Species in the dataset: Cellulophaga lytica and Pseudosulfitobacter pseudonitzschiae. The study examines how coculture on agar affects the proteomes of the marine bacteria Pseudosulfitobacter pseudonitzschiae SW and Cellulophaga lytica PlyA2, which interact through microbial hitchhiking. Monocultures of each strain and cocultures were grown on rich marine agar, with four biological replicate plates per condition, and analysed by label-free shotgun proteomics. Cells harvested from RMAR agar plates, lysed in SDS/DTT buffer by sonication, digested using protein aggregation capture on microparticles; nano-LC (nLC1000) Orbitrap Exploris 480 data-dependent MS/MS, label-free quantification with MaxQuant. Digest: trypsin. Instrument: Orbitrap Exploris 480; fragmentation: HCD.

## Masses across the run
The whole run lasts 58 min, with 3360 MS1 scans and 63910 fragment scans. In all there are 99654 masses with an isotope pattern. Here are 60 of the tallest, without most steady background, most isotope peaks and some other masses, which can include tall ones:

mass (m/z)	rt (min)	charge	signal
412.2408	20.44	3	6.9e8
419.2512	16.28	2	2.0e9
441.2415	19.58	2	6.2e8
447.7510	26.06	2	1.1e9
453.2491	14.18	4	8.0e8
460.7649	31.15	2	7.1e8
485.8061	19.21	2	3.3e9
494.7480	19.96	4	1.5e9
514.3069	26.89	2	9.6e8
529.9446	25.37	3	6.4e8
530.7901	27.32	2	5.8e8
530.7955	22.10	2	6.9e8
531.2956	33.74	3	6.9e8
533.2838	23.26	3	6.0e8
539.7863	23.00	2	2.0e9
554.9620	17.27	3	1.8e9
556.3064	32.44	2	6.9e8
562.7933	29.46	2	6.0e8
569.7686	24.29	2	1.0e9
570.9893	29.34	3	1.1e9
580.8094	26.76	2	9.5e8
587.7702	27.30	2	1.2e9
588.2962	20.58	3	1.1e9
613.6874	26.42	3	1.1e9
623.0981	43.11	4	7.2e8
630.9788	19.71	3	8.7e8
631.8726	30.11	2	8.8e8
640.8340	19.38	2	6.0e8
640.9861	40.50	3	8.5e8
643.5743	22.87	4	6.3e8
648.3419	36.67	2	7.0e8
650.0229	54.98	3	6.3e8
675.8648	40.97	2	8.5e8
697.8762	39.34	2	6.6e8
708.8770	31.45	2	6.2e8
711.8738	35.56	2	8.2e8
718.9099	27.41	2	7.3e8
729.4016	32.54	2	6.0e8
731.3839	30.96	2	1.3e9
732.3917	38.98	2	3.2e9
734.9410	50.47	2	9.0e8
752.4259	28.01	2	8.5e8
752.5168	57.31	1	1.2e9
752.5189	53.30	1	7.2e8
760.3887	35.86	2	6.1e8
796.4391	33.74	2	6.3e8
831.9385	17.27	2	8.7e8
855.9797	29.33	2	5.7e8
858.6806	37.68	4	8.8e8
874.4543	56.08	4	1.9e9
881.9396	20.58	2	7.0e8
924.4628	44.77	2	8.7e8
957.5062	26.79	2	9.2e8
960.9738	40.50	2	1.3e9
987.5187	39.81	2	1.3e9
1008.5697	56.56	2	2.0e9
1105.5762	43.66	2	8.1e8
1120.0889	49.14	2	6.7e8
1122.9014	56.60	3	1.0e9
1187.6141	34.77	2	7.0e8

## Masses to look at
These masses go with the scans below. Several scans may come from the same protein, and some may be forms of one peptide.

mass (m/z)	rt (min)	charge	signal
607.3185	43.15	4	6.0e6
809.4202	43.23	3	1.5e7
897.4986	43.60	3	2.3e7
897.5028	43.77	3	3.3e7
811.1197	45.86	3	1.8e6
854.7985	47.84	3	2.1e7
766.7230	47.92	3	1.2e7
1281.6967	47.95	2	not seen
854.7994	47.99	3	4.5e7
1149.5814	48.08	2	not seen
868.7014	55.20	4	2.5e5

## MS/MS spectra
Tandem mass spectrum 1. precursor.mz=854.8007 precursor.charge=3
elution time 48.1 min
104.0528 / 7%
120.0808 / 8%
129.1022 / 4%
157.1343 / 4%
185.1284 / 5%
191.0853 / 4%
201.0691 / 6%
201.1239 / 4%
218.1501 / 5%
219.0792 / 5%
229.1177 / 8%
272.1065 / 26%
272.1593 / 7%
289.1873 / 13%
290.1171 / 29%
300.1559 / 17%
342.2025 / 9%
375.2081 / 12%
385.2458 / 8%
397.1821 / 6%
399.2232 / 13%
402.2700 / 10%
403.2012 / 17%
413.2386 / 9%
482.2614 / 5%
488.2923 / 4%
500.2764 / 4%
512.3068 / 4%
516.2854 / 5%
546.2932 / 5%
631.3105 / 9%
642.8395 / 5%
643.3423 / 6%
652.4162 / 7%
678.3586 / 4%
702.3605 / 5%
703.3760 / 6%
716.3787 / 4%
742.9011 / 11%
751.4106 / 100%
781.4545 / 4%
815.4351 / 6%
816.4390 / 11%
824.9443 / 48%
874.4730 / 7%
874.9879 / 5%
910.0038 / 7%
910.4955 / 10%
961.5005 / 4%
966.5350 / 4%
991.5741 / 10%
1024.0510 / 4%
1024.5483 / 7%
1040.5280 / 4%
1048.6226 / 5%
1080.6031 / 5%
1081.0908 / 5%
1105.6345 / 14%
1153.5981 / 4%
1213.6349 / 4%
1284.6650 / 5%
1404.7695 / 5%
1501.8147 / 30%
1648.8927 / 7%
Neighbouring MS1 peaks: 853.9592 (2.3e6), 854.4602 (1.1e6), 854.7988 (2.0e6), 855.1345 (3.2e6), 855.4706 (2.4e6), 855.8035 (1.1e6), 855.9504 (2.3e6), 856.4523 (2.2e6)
Top hit: MSALLDLAVFPGNQGGPLEHIIAAK (confidence 99%)
Source protein: Serine hydroxymethyltransferase (glyA, F0R9X8)
Identified fragments: immonium M at 104.0528 | immonium F at 120.0808 | y1-H2O at 129.1022 | internal AL-CO at 157.1343 | internal AL at 185.1284 | a2 at 191.0853 | b2-H2O at 201.0691 | y2-NH3 at 201.1239 | y2 at 218.1501 | b2 at 219.0792 | internal LD at 229.1177 | b3-H2O at 272.1065 | y3-NH3 at 272.1593 | y3 at 289.1873 | b3 at 290.1171 | internal DLA at 300.1559 | internal LLD at 342.2025 | a4 at 375.2081 | y4-NH3 at 385.2458 | internal PGNQ at 397.1821 | internal DLAV at 399.2232 | y4 at 402.2700 | b4 at 403.2012 | internal ALLD at 413.2386 | a5 at 488.2923 | b5 at 516.2854 | b6 at 631.3105 | y6 at 652.4162 | y15-NH3^2 at 742.9011 | y15^2 at 751.4106 | y7 at 781.4545 | b8 at 815.4351 | y16-NH3^2 at 816.4390 | y16^2 at 824.9443 | y17^2 at 874.4730 | y18^2 at 910.0038 | y19^2 at 966.5350 | y20^2 at 1024.0510 | y20^2 M+1 at 1024.5483 | y10 at 1048.6226 | y21^2 at 1080.6031 | y11 at 1105.6345 | y14 at 1404.7695 | y15 at 1501.8147 | y16 at 1648.8927

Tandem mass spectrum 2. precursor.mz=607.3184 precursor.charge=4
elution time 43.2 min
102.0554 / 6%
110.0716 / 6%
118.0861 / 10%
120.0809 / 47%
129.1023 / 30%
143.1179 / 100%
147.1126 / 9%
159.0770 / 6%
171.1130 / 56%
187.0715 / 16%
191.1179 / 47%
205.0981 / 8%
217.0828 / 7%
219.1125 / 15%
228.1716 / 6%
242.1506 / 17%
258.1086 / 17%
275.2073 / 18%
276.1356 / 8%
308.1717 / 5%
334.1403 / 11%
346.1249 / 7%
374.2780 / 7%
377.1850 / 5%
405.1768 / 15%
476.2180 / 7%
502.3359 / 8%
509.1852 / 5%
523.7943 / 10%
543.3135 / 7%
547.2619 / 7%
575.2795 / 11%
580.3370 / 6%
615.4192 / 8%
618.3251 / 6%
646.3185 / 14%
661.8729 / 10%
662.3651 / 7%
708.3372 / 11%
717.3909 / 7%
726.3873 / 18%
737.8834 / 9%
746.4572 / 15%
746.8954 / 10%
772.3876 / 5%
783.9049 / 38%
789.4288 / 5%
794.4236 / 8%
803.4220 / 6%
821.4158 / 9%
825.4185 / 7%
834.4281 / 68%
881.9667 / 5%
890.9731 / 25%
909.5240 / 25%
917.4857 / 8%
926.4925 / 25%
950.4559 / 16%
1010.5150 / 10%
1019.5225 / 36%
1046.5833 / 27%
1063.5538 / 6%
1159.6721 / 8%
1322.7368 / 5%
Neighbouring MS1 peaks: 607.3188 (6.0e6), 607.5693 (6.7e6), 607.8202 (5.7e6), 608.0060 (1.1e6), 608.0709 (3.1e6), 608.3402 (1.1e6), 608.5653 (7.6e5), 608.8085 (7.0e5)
Top hit: AVAFGEALTDEYLHYMIQVKK (confidence 99%)
Source protein: Serine hydroxymethyltransferase (glyA, F0R9X8)
Identified fragments: immonium E at 102.0554 | immonium H at 110.0716 | immonium F at 120.0809 | y1-H2O at 129.1023 | a2 at 143.1179 | y1 at 147.1126 | internal GE-CO at 159.0770 | b2 at 171.1130 | internal GE at 187.0715 | internal AF-CO at 191.1179 | internal FG at 205.0981 | internal TD at 217.0828 | internal AF at 219.1125 | internal VK at 228.1716 | b3 at 242.1506 | internal GEA at 258.1086 | y2 at 275.2073 | internal AFG at 276.1356 | internal FGE at 334.1403 | internal TDE at 346.1249 | y3 at 374.2780 | internal AFGE at 405.1768 | y4 at 502.3359 | internal TDEY at 509.1852 | y8^2 at 523.7943 | b6 at 575.2795 | y9^2 at 580.3370 | y5 at 615.4192 | a7 at 618.3251 | b7 at 646.3185 | y10^2 at 661.8729 | y11-H2O^2 at 717.3909 | y11^2 at 726.3873 | y6 at 746.4572 | y12^2 at 783.9049 | y13-H2O^2 at 825.4185 | y13^2 at 834.4281 | y14-H2O^2 at 881.9667 | y14^2 at 890.9731 | y7 at 909.5240 | y15-H2O^2 at 917.4857 | y15^2 at 926.4925 | y17-H2O^2 at 1010.5150 | y17^2 at 1019.5225 | y8 at 1046.5833 | y9 at 1159.6721 | y10 at 1322.7368

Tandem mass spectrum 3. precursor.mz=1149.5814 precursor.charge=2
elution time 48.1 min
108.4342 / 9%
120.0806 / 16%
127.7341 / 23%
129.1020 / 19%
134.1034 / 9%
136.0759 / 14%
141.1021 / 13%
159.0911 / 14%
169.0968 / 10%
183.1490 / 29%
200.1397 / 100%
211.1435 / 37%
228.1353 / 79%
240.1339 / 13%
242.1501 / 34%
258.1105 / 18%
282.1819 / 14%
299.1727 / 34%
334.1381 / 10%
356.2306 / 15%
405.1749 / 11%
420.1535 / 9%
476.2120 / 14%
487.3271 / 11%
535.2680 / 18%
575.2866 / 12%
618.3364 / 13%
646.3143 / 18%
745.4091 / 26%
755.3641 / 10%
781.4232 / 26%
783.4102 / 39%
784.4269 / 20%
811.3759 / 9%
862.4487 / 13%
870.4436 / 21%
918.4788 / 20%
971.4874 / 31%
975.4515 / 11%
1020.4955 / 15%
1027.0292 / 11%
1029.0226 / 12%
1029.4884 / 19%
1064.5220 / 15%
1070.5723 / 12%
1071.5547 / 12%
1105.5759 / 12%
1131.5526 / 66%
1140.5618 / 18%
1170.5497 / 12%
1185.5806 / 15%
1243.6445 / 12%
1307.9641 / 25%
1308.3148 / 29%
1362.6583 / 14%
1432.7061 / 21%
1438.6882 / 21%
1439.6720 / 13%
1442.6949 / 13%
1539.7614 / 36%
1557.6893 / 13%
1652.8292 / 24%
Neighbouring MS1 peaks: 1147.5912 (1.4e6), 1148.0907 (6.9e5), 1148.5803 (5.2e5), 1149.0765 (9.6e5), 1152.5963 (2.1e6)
Compared with scan 2, this peptide measures about 128.10 Da lighter. The peaks in common include scan 2's b3, b6 and b7. Moved by the same mass, divided by the ion's charge: that scan's y5 to 487.3271 (y4 here), y7 to 781.4232 (y6 here), y8 to 918.4788 (y7 here), y15^2 to 862.4487 (y14^2 here).
Top hit: AVAFGEALTDEYLHYMIQVK (confidence 90%)
Source protein: Serine hydroxymethyltransferase (glyA, F0R9X8)
Identified fragments: immonium F at 120.0806 | y1-H2O at 129.1020 | immonium Y at 136.0759 | b3 at 242.1501 | internal GEA at 258.1105 | internal FGE at 334.1381 | y3-H2O at 356.2306 | internal AFGE at 405.1749 | y4 at 487.3271 | b6 at 575.2866 | b7 at 646.3143 | y6 at 781.4232 | y14^2 at 862.4487 | y7 at 918.4788 | y17-NH3^2 at 1020.4955 | y17^2 at 1029.0226 | y18^2 at 1064.5220 | p-H2O^2 at 1140.5618 | b13-H2O at 1362.6583 | y11 at 1438.6882 | y12 at 1539.7614 | y13 at 1652.8292

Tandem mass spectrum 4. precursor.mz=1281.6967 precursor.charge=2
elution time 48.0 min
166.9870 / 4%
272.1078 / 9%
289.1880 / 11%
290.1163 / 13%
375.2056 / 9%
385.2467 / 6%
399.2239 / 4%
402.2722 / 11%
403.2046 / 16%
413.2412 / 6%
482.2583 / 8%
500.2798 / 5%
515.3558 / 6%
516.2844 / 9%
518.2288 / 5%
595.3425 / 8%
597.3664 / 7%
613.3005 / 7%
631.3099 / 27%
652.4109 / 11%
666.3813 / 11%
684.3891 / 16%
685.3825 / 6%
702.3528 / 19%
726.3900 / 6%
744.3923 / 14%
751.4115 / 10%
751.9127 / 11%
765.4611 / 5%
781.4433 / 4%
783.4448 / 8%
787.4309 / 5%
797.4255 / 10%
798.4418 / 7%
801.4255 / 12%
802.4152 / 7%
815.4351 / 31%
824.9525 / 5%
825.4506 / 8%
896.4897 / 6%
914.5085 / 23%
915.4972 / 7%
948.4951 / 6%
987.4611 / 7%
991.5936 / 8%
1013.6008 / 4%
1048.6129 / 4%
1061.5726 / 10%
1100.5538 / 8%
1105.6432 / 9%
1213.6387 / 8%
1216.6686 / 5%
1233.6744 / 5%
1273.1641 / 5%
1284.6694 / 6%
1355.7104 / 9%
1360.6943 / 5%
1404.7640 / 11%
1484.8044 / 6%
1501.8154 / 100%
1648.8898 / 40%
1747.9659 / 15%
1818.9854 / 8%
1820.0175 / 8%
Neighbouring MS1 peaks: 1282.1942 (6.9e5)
Same neutral mass as scan 1, in a different charge state and at about the same time. Recurring here: scan 1's y7, y10, y11, y14, y15, y15^2, y16 and y16^2.
Top hit: MSALLDLAVFPGNQGGPLEHIIAAK (confidence 99%)
Source protein: Serine hydroxymethyltransferase (glyA, F0R9X8)
Identified fragments: b3-H2O at 272.1078 | y3 at 289.1880 | b3 at 290.1163 | a4 at 375.2056 | y4-NH3 at 385.2467 | internal DLAV at 399.2239 | y4 at 402.2722 | b4 at 403.2046 | internal ALLD at 413.2412 | y5 at 515.3558 | b5 at 516.2844 | b6-H2O at 613.3005 | b6 at 631.3099 | y6 at 652.4109 | b7-H2O at 726.3900 | b7 at 744.3923 | y15^2 at 751.4115 | y15^2 M+1 at 751.9127 | y7 at 781.4433 | b8-H2O at 797.4255 | b8 at 815.4351 | y16^2 at 824.9525 | y16^2 M+1 at 825.4506 | b9-H2O at 896.4897 | b9 at 914.5085 | y9 at 991.5936 | y10 at 1048.6129 | b10 at 1061.5726 | y11 at 1105.6432 | y12-NH3 at 1216.6686 | y12 at 1233.6744 | p-NH3^2 at 1273.1641 | y14 at 1404.7640 | y15-NH3 at 1484.8044 | y15 at 1501.8154 | y16 at 1648.8898 | y17 at 1747.9659 | y18 at 1818.9854

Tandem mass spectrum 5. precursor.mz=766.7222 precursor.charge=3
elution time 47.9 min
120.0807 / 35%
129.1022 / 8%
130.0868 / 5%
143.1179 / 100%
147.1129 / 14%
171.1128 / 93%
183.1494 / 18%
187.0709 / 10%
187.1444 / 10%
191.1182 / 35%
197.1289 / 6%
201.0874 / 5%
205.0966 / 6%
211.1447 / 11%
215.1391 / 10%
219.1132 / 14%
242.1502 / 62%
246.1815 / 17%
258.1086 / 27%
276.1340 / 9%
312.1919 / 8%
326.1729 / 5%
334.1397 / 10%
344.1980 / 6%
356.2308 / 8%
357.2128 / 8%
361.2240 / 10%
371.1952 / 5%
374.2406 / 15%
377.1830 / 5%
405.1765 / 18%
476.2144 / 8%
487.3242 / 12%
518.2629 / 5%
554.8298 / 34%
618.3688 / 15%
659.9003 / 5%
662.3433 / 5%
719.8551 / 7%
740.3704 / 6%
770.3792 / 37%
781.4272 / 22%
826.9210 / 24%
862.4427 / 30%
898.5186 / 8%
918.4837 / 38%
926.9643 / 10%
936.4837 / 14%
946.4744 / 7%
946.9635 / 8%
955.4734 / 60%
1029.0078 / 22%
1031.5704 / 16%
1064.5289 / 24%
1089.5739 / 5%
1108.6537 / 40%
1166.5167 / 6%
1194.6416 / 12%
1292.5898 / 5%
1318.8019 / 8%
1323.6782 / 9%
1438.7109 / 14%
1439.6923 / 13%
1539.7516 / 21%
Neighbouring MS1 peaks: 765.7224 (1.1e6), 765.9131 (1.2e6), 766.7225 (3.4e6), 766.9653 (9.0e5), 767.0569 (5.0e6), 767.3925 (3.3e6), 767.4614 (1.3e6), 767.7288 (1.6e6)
Same neutral mass as scan 3, in a different charge state and at about the same time. Recurring here: scan 3's y4, y6, y7, y11, y12, y14^2, y17^2 and y18^2.
Top hit: AVAFGEALTDEYLHYMIQVK (confidence 99%)
Source protein: Serine hydroxymethyltransferase (glyA, F0R9X8)
Identified fragments: immonium F at 120.0807 | y1-H2O at 129.1022 | y1-NH3 at 130.0868 | a2 at 143.1179 | y1 at 147.1129 | b2 at 171.1128 | internal GE at 187.0709 | internal LT-CO at 187.1444 | internal AF-CO at 191.1182 | internal LT-H2O at 197.1289 | internal EA at 201.0874 | internal FG at 205.0966 | internal LT at 215.1391 | internal AF at 219.1132 | b3 at 242.1502 | y2 at 246.1815 | internal GEA at 258.1086 | internal AFG at 276.1340 | internal FGE at 334.1397 | y3-H2O at 356.2308 | y3-NH3 at 357.2128 | internal GEAL at 371.1952 | y3 at 374.2406 | internal AFGE at 405.1765 | y4 at 487.3242 | y5 at 618.3688 | y10^2 at 662.3433 | y11^2 at 719.8551 | y12^2 at 770.3792 | y6 at 781.4272 | y13^2 at 826.9210 | y14^2 at 862.4427 | y7 at 918.4837 | y15^2 at 926.9643 | y16-H2O^2 at 946.4744 | y16-NH3^2 at 946.9635 | y16^2 at 955.4734 | y17^2 at 1029.0078 | y8 at 1031.5704 | y18^2 at 1064.5289 | y9 at 1194.6416 | y10 at 1323.6782 | y11 at 1438.7109 | y12 at 1539.7516

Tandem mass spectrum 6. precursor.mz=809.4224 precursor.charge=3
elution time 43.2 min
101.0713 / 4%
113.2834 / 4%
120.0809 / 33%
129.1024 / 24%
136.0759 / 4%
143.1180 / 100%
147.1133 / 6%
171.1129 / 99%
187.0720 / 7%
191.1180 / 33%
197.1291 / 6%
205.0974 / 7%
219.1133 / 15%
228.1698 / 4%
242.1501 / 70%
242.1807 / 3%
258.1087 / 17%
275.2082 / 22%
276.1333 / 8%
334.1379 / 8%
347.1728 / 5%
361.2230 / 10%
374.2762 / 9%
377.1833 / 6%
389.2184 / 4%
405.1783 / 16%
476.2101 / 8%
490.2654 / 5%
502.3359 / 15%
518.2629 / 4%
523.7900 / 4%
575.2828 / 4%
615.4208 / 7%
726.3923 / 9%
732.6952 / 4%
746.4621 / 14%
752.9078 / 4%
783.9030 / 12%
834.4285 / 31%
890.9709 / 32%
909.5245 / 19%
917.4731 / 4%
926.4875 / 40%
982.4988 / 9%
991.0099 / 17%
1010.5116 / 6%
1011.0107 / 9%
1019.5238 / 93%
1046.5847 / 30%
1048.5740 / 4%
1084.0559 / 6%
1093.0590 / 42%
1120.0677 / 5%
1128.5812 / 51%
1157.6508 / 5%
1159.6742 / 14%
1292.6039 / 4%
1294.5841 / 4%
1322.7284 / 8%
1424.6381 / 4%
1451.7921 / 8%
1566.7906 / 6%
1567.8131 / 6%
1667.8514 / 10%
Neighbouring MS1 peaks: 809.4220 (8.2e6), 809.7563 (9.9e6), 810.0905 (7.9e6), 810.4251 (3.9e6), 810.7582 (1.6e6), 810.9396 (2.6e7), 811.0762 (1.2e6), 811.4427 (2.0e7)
The same neutral mass as scan 2, at another charge and at about the same time. The peaks in common include that scan's y9, y10, y11^2, y12^2, y13^2, y14^2, y15^2 and y17^2.
Top hit: AVAFGEALTDEYLHYMIQVKK (confidence 99%)
Source protein: Serine hydroxymethyltransferase (glyA, F0R9X8)
Identified fragments: immonium Q at 101.0713 | immonium F at 120.0809 | y1-H2O at 129.1024 | immonium Y at 136.0759 | a2 at 143.1180 | y1 at 147.1133 | b2 at 171.1129 | internal GE at 187.0720 | internal AF-CO at 191.1180 | internal FG at 205.0974 | internal AF at 219.1133 | internal VK at 228.1698 | b3 at 242.1501 | internal GEA at 258.1087 | y2 at 275.2082 | internal AFG at 276.1333 | internal FGE at 334.1379 | a4 at 361.2230 | y3 at 374.2762 | b4 at 389.2184 | internal AFGE at 405.1783 | y4 at 502.3359 | y8^2 at 523.7900 | b6 at 575.2828 | y5 at 615.4208 | y11^2 at 726.3923 | y6 at 746.4621 | y12^2 at 783.9030 | y13^2 at 834.4285 | y14^2 at 890.9709 | y7 at 909.5245 | y15^2 at 926.4875 | y16-NH3^2 at 982.4988 | y16^2 at 991.0099 | y17-H2O^2 at 1010.5116 | y17-NH3^2 at 1011.0107 | y17^2 at 1019.5238 | y8 at 1046.5847 | y18-H2O^2 at 1084.0559 | y18^2 at 1093.0590 | y19-NH3^2 at 1120.0677 | y19^2 at 1128.5812 | y9 at 1159.6742 | y10 at 1322.7284 | y12 at 1566.7906 | y13 at 1667.8514

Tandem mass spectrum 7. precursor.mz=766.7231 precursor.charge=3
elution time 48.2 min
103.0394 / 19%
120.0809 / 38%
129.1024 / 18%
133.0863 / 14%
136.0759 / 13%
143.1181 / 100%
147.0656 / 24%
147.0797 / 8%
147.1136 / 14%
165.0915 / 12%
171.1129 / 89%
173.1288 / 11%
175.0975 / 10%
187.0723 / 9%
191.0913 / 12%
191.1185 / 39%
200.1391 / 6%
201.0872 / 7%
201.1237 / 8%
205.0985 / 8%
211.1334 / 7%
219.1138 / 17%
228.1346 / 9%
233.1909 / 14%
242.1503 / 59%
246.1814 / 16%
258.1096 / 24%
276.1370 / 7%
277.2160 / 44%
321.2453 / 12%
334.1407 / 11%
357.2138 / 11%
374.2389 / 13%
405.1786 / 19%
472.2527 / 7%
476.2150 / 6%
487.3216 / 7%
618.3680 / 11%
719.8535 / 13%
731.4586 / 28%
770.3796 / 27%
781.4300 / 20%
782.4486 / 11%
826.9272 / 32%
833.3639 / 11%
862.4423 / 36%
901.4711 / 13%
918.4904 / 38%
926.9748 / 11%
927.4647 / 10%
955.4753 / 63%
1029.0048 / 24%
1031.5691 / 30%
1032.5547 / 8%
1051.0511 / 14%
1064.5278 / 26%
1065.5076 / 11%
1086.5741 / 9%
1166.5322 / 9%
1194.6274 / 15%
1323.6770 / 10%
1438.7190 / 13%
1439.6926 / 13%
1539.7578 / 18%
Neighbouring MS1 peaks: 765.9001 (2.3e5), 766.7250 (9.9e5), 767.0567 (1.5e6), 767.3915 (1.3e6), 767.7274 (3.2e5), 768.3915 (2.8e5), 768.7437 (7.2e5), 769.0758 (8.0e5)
Same neutral mass as scan 3, in a different charge state and at about the same time. The peaks in common include that scan's y4, y6, y7, y11, y12, y14^2, y17^2 and y18^2.
Top hit: AVAFGEALTDEYLHYMIQVK (confidence 99%)
Source protein: Serine hydroxymethyltransferase (glyA, F0R9X8)
Identified fragments: immonium F at 120.0809 | y1-H2O at 129.1024 | immonium Y at 136.0759 | a2 at 143.1181 | y1 at 147.1136 | b2 at 171.1129 | internal GE at 187.0723 | internal AF-CO at 191.1185 | internal QV-CO at 200.1391 | internal EA at 201.0872 | internal FG at 205.0985 | internal AF at 219.1138 | internal QV at 228.1346 | b3 at 242.1503 | y2 at 246.1814 | internal GEA at 258.1096 | internal AFG at 276.1370 | internal FGE at 334.1407 | y3-NH3 at 357.2138 | y3 at 374.2389 | internal AFGE at 405.1786 | y4 at 487.3216 | y5 at 618.3680 | y11^2 at 719.8535 | y12^2 at 770.3796 | y6 at 781.4300 | y13^2 at 826.9272 | y14^2 at 862.4423 | y7-NH3 at 901.4711 | y7 at 918.4904 | y15^2 at 926.9748 | y16^2 at 955.4753 | y17^2 at 1029.0048 | y8 at 1031.5691 | y18^2 at 1064.5278 | y9 at 1194.6274 | y10 at 1323.6770 | y11 at 1438.7190 | y12 at 1539.7578

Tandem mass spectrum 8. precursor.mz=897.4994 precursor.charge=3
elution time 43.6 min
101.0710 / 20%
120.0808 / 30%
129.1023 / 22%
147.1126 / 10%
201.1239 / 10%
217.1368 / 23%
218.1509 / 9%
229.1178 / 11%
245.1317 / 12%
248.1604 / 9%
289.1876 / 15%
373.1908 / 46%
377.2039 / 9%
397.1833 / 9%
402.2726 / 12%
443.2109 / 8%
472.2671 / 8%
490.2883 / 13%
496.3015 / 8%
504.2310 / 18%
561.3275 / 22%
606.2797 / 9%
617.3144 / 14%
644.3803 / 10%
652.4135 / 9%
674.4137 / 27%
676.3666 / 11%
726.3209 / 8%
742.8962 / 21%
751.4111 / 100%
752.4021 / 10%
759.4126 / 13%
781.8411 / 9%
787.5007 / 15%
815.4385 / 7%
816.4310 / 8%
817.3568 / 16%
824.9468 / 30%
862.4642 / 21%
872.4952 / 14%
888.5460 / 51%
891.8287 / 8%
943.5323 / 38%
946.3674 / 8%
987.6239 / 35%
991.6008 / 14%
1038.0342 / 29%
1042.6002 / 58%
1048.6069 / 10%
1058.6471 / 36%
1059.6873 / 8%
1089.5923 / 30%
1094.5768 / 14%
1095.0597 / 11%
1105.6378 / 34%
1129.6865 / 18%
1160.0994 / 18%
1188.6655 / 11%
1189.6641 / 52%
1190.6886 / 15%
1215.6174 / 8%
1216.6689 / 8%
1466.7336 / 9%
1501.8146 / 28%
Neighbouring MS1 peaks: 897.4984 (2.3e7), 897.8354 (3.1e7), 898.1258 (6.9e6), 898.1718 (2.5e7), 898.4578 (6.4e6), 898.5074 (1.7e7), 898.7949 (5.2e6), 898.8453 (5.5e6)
Relative to scan 1, this peptide measures about 128.10 Da heavier. Recurring here: that scan's y3, y4, y6, y10, y11, y15, y15^2 and y16^2. Shifted by that mass: scan 1's b5 to 644.3803 (b6 here), b6 to 759.4126 (b7 here), b8 to 943.5323 (b9 here).
Top hit: KMSALLDLAVFPGNQGGPLEHIIAAK (confidence 99%)
Source protein: Serine hydroxymethyltransferase (glyA, F0R9X8)
Identified fragments: immonium Q at 101.0710 | immonium F at 120.0808 | y1-H2O at 129.1023 | y1 at 147.1126 | y2-NH3 at 201.1239 | y2 at 218.1509 | internal LD at 229.1178 | y3 at 289.1876 | internal PGNQ at 397.1833 | y4 at 402.2726 | b9^2 at 472.2671 | y9^2 at 496.3015 | b6 at 644.3803 | y6 at 652.4135 | y15-NH3^2 at 742.8962 | y15^2 at 751.4111 | b7 at 759.4126 | y16-NH3^2 at 816.4310 | y16^2 at 824.9468 | b8 at 872.4952 | p-NH3^3 at 891.8287 | b9 at 943.5323 | y9 at 991.6008 | b10 at 1042.6002 | y10 at 1048.6069 | y11 at 1105.6378 | b11 at 1189.6641 | y12-NH3 at 1216.6689 | y15 at 1501.8146
Likely interfering peptide: MLQMLGDSKEDADQAAVTILALETK (3+, m/z 897.79): b2 at 245.1317 | y2 at 248.1604 | b3 at 373.1908 | y3 at 377.2039 | y4 at 490.2883 | b4 at 504.2310 | y5 at 561.3275 | b5 at 617.3144 | y6 at 674.4137 | y8 at 888.5460 | y10 at 1058.6471 | y11 at 1129.6865

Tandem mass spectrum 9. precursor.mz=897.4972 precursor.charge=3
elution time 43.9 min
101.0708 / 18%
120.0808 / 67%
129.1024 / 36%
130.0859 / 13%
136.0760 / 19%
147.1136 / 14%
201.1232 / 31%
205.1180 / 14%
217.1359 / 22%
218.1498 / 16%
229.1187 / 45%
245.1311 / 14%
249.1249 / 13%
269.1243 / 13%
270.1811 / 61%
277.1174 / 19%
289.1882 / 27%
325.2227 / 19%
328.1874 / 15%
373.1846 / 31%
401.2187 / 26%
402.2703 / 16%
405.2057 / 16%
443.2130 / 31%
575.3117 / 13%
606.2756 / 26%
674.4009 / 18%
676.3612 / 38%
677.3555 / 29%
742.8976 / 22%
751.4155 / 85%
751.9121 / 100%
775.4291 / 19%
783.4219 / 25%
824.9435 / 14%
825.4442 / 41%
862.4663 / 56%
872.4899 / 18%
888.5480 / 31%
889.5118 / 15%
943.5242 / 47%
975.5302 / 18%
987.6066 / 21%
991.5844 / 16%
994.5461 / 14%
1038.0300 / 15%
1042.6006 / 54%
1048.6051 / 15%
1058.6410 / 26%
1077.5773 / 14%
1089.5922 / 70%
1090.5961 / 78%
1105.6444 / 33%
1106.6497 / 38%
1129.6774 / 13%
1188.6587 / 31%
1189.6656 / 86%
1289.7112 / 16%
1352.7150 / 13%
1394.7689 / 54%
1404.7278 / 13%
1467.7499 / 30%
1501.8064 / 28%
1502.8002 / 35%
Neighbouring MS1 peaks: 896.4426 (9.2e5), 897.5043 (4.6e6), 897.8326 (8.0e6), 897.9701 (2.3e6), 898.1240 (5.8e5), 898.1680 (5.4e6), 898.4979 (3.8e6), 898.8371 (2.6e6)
The same precursor as scan 8 and at about the same time. Shared peaks include that scan's y3, y4, y9, y10, y11, y15, y15^2 and y16^2.
Top hit: KMSALLDLAVFPGNQGGPLEHIIAAK (confidence 90%)
Source protein: Serine hydroxymethyltransferase (glyA, F0R9X8)
Identified fragments: immonium Q at 101.0708 | immonium F at 120.0808 | y1-H2O at 129.1024 | y1-NH3 at 130.0859 | y1 at 147.1136 | y2-NH3 at 201.1232 | y2 at 218.1498 | internal PGN at 269.1243 | y3 at 289.1882 | internal VFPG at 401.2187 | y4 at 402.2703 | y15-NH3^2 at 742.8976 | y15^2 at 751.4155 | y15^2 M+1 at 751.9121 | y16^2 at 824.9435 | b8 at 872.4899 | b9 at 943.5242 | y9 at 991.5844 | b10 at 1042.6006 | y10 at 1048.6051 | y11 at 1105.6444 | y11 M+1 at 1106.6497 | b11 at 1189.6656 | y15 at 1501.8064 | y15 M+1 at 1502.8002
Likely interfering peptide: DLVDYVNLSVTGIETR (2+, m/z 897.47): b2 at 229.1187 | b3 at 328.1874 | y3 at 405.2057 | b4 at 443.2130 | y5 at 575.3117 | b5 at 606.2756 | y6 at 676.3612 | y7 at 775.4291 | y8 at 862.4663 | y10 at 1089.5922 | y11 at 1188.6587

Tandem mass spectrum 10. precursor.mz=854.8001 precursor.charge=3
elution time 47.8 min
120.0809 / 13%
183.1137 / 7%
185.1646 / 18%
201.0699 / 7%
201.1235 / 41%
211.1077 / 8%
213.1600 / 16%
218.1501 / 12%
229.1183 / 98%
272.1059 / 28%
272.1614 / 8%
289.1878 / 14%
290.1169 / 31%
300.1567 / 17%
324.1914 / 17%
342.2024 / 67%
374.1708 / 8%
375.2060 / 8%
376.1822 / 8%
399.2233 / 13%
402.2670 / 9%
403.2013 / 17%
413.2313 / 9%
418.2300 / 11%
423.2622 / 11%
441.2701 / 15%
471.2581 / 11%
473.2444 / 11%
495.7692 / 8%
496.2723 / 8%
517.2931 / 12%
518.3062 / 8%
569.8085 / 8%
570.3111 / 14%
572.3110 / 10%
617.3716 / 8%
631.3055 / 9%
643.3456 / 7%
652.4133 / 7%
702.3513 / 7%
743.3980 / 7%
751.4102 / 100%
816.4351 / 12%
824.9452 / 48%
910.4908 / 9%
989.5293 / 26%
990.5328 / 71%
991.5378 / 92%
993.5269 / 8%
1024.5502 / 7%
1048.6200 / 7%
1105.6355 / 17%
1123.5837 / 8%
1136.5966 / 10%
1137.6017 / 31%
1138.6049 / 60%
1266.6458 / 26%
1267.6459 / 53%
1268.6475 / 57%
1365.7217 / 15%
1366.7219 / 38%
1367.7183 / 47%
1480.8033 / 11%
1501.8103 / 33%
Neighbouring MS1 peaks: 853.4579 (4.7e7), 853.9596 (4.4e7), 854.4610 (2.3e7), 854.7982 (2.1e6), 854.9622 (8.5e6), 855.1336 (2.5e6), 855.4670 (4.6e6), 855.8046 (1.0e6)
Same neutral mass as scan 4, in a different charge state and at about the same time. Recurring here: scan 4's y3, y4, y6, y10, y11, y15, y15^2 and y16^2.
Top hit: MSALLDLAVFPGNQGGPLEHIIAAK (confidence 90%)
Source protein: Serine hydroxymethyltransferase (glyA, F0R9X8)
Identified fragments: immonium F at 120.0809 | b2-H2O at 201.0699 | y2-NH3 at 201.1235 | y2 at 218.1501 | b3-H2O at 272.1059 | y3-NH3 at 272.1614 | y3 at 289.1878 | b3 at 290.1169 | internal DLA at 300.1567 | a4 at 375.2060 | internal DLAV at 399.2233 | y4 at 402.2670 | b4 at 403.2013 | y6 at 652.4133 | y15^2 at 751.4102 | y16-NH3^2 at 816.4351 | y16^2 at 824.9452 | y10 at 1048.6200 | y11 at 1105.6355 | b22^2 at 1137.6017 | y15 at 1501.8103
Likely interfering peptide: EVIVEFPFEVVAEAK (2+, m/z 853.46): b2 at 229.1183 | b3 at 342.2024 | y4 at 418.2300 | b4 at 441.2701 | b5 at 570.3111 | y9 at 989.5293 | y10 at 1136.5966

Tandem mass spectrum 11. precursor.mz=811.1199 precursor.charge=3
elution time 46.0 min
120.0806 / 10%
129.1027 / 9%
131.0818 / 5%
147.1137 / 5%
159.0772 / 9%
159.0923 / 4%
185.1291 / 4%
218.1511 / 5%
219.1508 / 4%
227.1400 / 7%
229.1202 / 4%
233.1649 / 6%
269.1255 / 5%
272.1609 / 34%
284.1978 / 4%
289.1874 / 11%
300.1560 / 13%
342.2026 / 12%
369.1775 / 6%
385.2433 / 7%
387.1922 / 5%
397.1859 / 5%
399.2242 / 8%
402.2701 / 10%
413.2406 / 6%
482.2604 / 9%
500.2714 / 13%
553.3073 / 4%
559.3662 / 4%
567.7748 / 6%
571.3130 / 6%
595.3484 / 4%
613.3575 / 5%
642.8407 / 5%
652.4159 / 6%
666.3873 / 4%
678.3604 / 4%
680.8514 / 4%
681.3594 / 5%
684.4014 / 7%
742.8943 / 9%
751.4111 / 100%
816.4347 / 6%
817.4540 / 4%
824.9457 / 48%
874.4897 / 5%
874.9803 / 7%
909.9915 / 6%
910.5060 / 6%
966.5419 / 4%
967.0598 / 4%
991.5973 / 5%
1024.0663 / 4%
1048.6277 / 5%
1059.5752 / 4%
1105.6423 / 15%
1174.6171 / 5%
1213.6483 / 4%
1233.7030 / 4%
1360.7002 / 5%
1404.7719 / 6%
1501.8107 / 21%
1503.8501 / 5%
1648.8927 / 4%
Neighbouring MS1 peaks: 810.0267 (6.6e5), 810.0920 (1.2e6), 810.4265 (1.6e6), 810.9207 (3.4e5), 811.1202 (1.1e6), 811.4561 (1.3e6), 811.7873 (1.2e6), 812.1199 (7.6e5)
Compared with scan 10, this peptide measures about 131.04 Da lighter. Shared peaks include that scan's y3, y4, y6, y10, y11, y15, y15^2 and y16^2. Shifted by that mass: scan 10's b3 to 159.0772 (b2 here), b4 to 272.1609 (b3 here).
Top hit: SALLDLAVFPGNQGGPLEHIIAAK (confidence 99%)
Source protein: Serine hydroxymethyltransferase (glyA, F0R9X8)
Identified fragments: immonium F at 120.0806 | y1-H2O at 129.1027 | a2 at 131.0818 | y1 at 147.1137 | b2 at 159.0772 | internal AL at 185.1291 | y2 at 218.1511 | internal LD at 229.1202 | internal PGN at 269.1255 | b3 at 272.1609 | internal LAV at 284.1978 | y3 at 289.1874 | internal DLA at 300.1560 | internal LLD at 342.2026 | b4 at 385.2433 | internal PGNQ at 397.1859 | internal DLAV at 399.2242 | y4 at 402.2701 | internal ALLD at 413.2406 | b5-H2O at 482.2604 | b5 at 500.2714 | b6-H2O at 595.3484 | b6 at 613.3575 | y6 at 652.4159 | b7-H2O at 666.3873 | b7 at 684.4014 | y15-NH3^2 at 742.8943 | y15^2 at 751.4111 | y16-NH3^2 at 816.4347 | y16^2 at 824.9457 | y17^2 at 874.4897 | y18^2 at 909.9915 | y19^2 at 966.5419 | y9 at 991.5973 | y20^2 at 1024.0663 | y10 at 1048.6277 | y11 at 1105.6423 | y12 at 1233.7030 | y14 at 1404.7719 | y15 at 1501.8107 | y16 at 1648.8927

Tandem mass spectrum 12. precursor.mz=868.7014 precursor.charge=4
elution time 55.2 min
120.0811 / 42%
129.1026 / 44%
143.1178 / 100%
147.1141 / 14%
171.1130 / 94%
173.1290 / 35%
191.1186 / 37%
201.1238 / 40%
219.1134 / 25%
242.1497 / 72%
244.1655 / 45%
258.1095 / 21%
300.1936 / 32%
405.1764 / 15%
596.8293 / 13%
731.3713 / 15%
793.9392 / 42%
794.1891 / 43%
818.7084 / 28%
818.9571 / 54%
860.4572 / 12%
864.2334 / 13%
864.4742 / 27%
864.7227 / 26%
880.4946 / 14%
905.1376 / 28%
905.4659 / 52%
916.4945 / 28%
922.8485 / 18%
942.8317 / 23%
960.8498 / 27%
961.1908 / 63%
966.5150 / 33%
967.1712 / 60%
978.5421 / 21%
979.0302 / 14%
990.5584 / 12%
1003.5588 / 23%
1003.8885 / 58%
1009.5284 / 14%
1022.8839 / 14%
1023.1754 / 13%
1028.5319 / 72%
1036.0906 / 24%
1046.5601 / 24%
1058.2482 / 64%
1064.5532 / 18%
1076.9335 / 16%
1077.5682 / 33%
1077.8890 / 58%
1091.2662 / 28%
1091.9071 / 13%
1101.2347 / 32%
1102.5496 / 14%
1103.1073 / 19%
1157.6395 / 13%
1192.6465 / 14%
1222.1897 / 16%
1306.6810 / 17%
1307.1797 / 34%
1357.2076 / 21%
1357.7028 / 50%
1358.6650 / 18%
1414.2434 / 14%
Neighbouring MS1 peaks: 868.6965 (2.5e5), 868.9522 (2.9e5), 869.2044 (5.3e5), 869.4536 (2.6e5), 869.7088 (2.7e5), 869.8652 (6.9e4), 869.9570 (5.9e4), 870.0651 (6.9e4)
Compared with scan 6, the neutral mass is about 1045.53 Da heavier. The peaks in common include scan 6's b2, b3 and y1. Shifted by that mass, divided by the ion's charge: scan 6's y8^2 to 1046.5601 (y19^2 here), y12^2 to 1306.6810 (y23^2 here), y13^2 to 1357.2076 (y24^2 here).
Top hit: AVAFGEALTDEYLHYMIQVKKNAAAMAAAFVK (confidence 90%)
Source protein: Serine hydroxymethyltransferase (glyA, F0R9X8)
Identified fragments: immonium F at 120.0811 | y1-H2O at 129.1026 | a2 at 143.1178 | y1 at 147.1141 | b2 at 171.1130 | b3 at 242.1497 | internal GEA at 258.1095 | internal AFGE at 405.1764 | y12^2 at 596.8293 | b9 at 860.4572 | y24^3 at 905.1376 | y24^3 M+1 at 905.4659 | y25^3 at 942.8317 | y26^3 at 966.5150 | y27^3 at 1009.5284 | y28^3 at 1028.5319 | y19^2 at 1046.5601 | y11 at 1064.5532 | y29^3 at 1077.5682 | y30^3 at 1101.2347 | y20^2 at 1103.1073 | y12 at 1192.6465 | y23^2 at 1306.6810 | y23^2 M+1 at 1307.1797 | y24^2 at 1357.2076 | y24^2 M+1 at 1357.7028

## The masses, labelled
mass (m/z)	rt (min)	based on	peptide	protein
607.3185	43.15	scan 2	AVAFGEALTDEYLHYMIQVKK	glyA
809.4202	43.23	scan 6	AVAFGEALTDEYLHYMIQVKK	glyA
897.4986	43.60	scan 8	KMSALLDLAVFPGNQGGPLEHIIAAK	glyA
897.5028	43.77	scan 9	KMSALLDLAVFPGNQGGPLEHIIAAK	glyA
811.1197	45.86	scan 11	SALLDLAVFPGNQGGPLEHIIAAK	glyA
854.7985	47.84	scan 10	MSALLDLAVFPGNQGGPLEHIIAAK	glyA
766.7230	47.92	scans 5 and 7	AVAFGEALTDEYLHYMIQVK	glyA
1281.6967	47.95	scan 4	MSALLDLAVFPGNQGGPLEHIIAAK	glyA
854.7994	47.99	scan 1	MSALLDLAVFPGNQGGPLEHIIAAK	glyA
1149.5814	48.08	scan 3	AVAFGEALTDEYLHYMIQVK	glyA
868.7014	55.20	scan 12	AVAFGEALTDEYLHYMIQVKKNAAAMAAAFVK	glyA

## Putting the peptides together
- Scans 1, 2, 3, 4, 5, 6, 7, 8, 9, 10, 11 and 12: 6 peptides of Serine hydroxymethyltransferase (glyA, F0R9X8). These scans cover residues 253-310 of its 423 residues.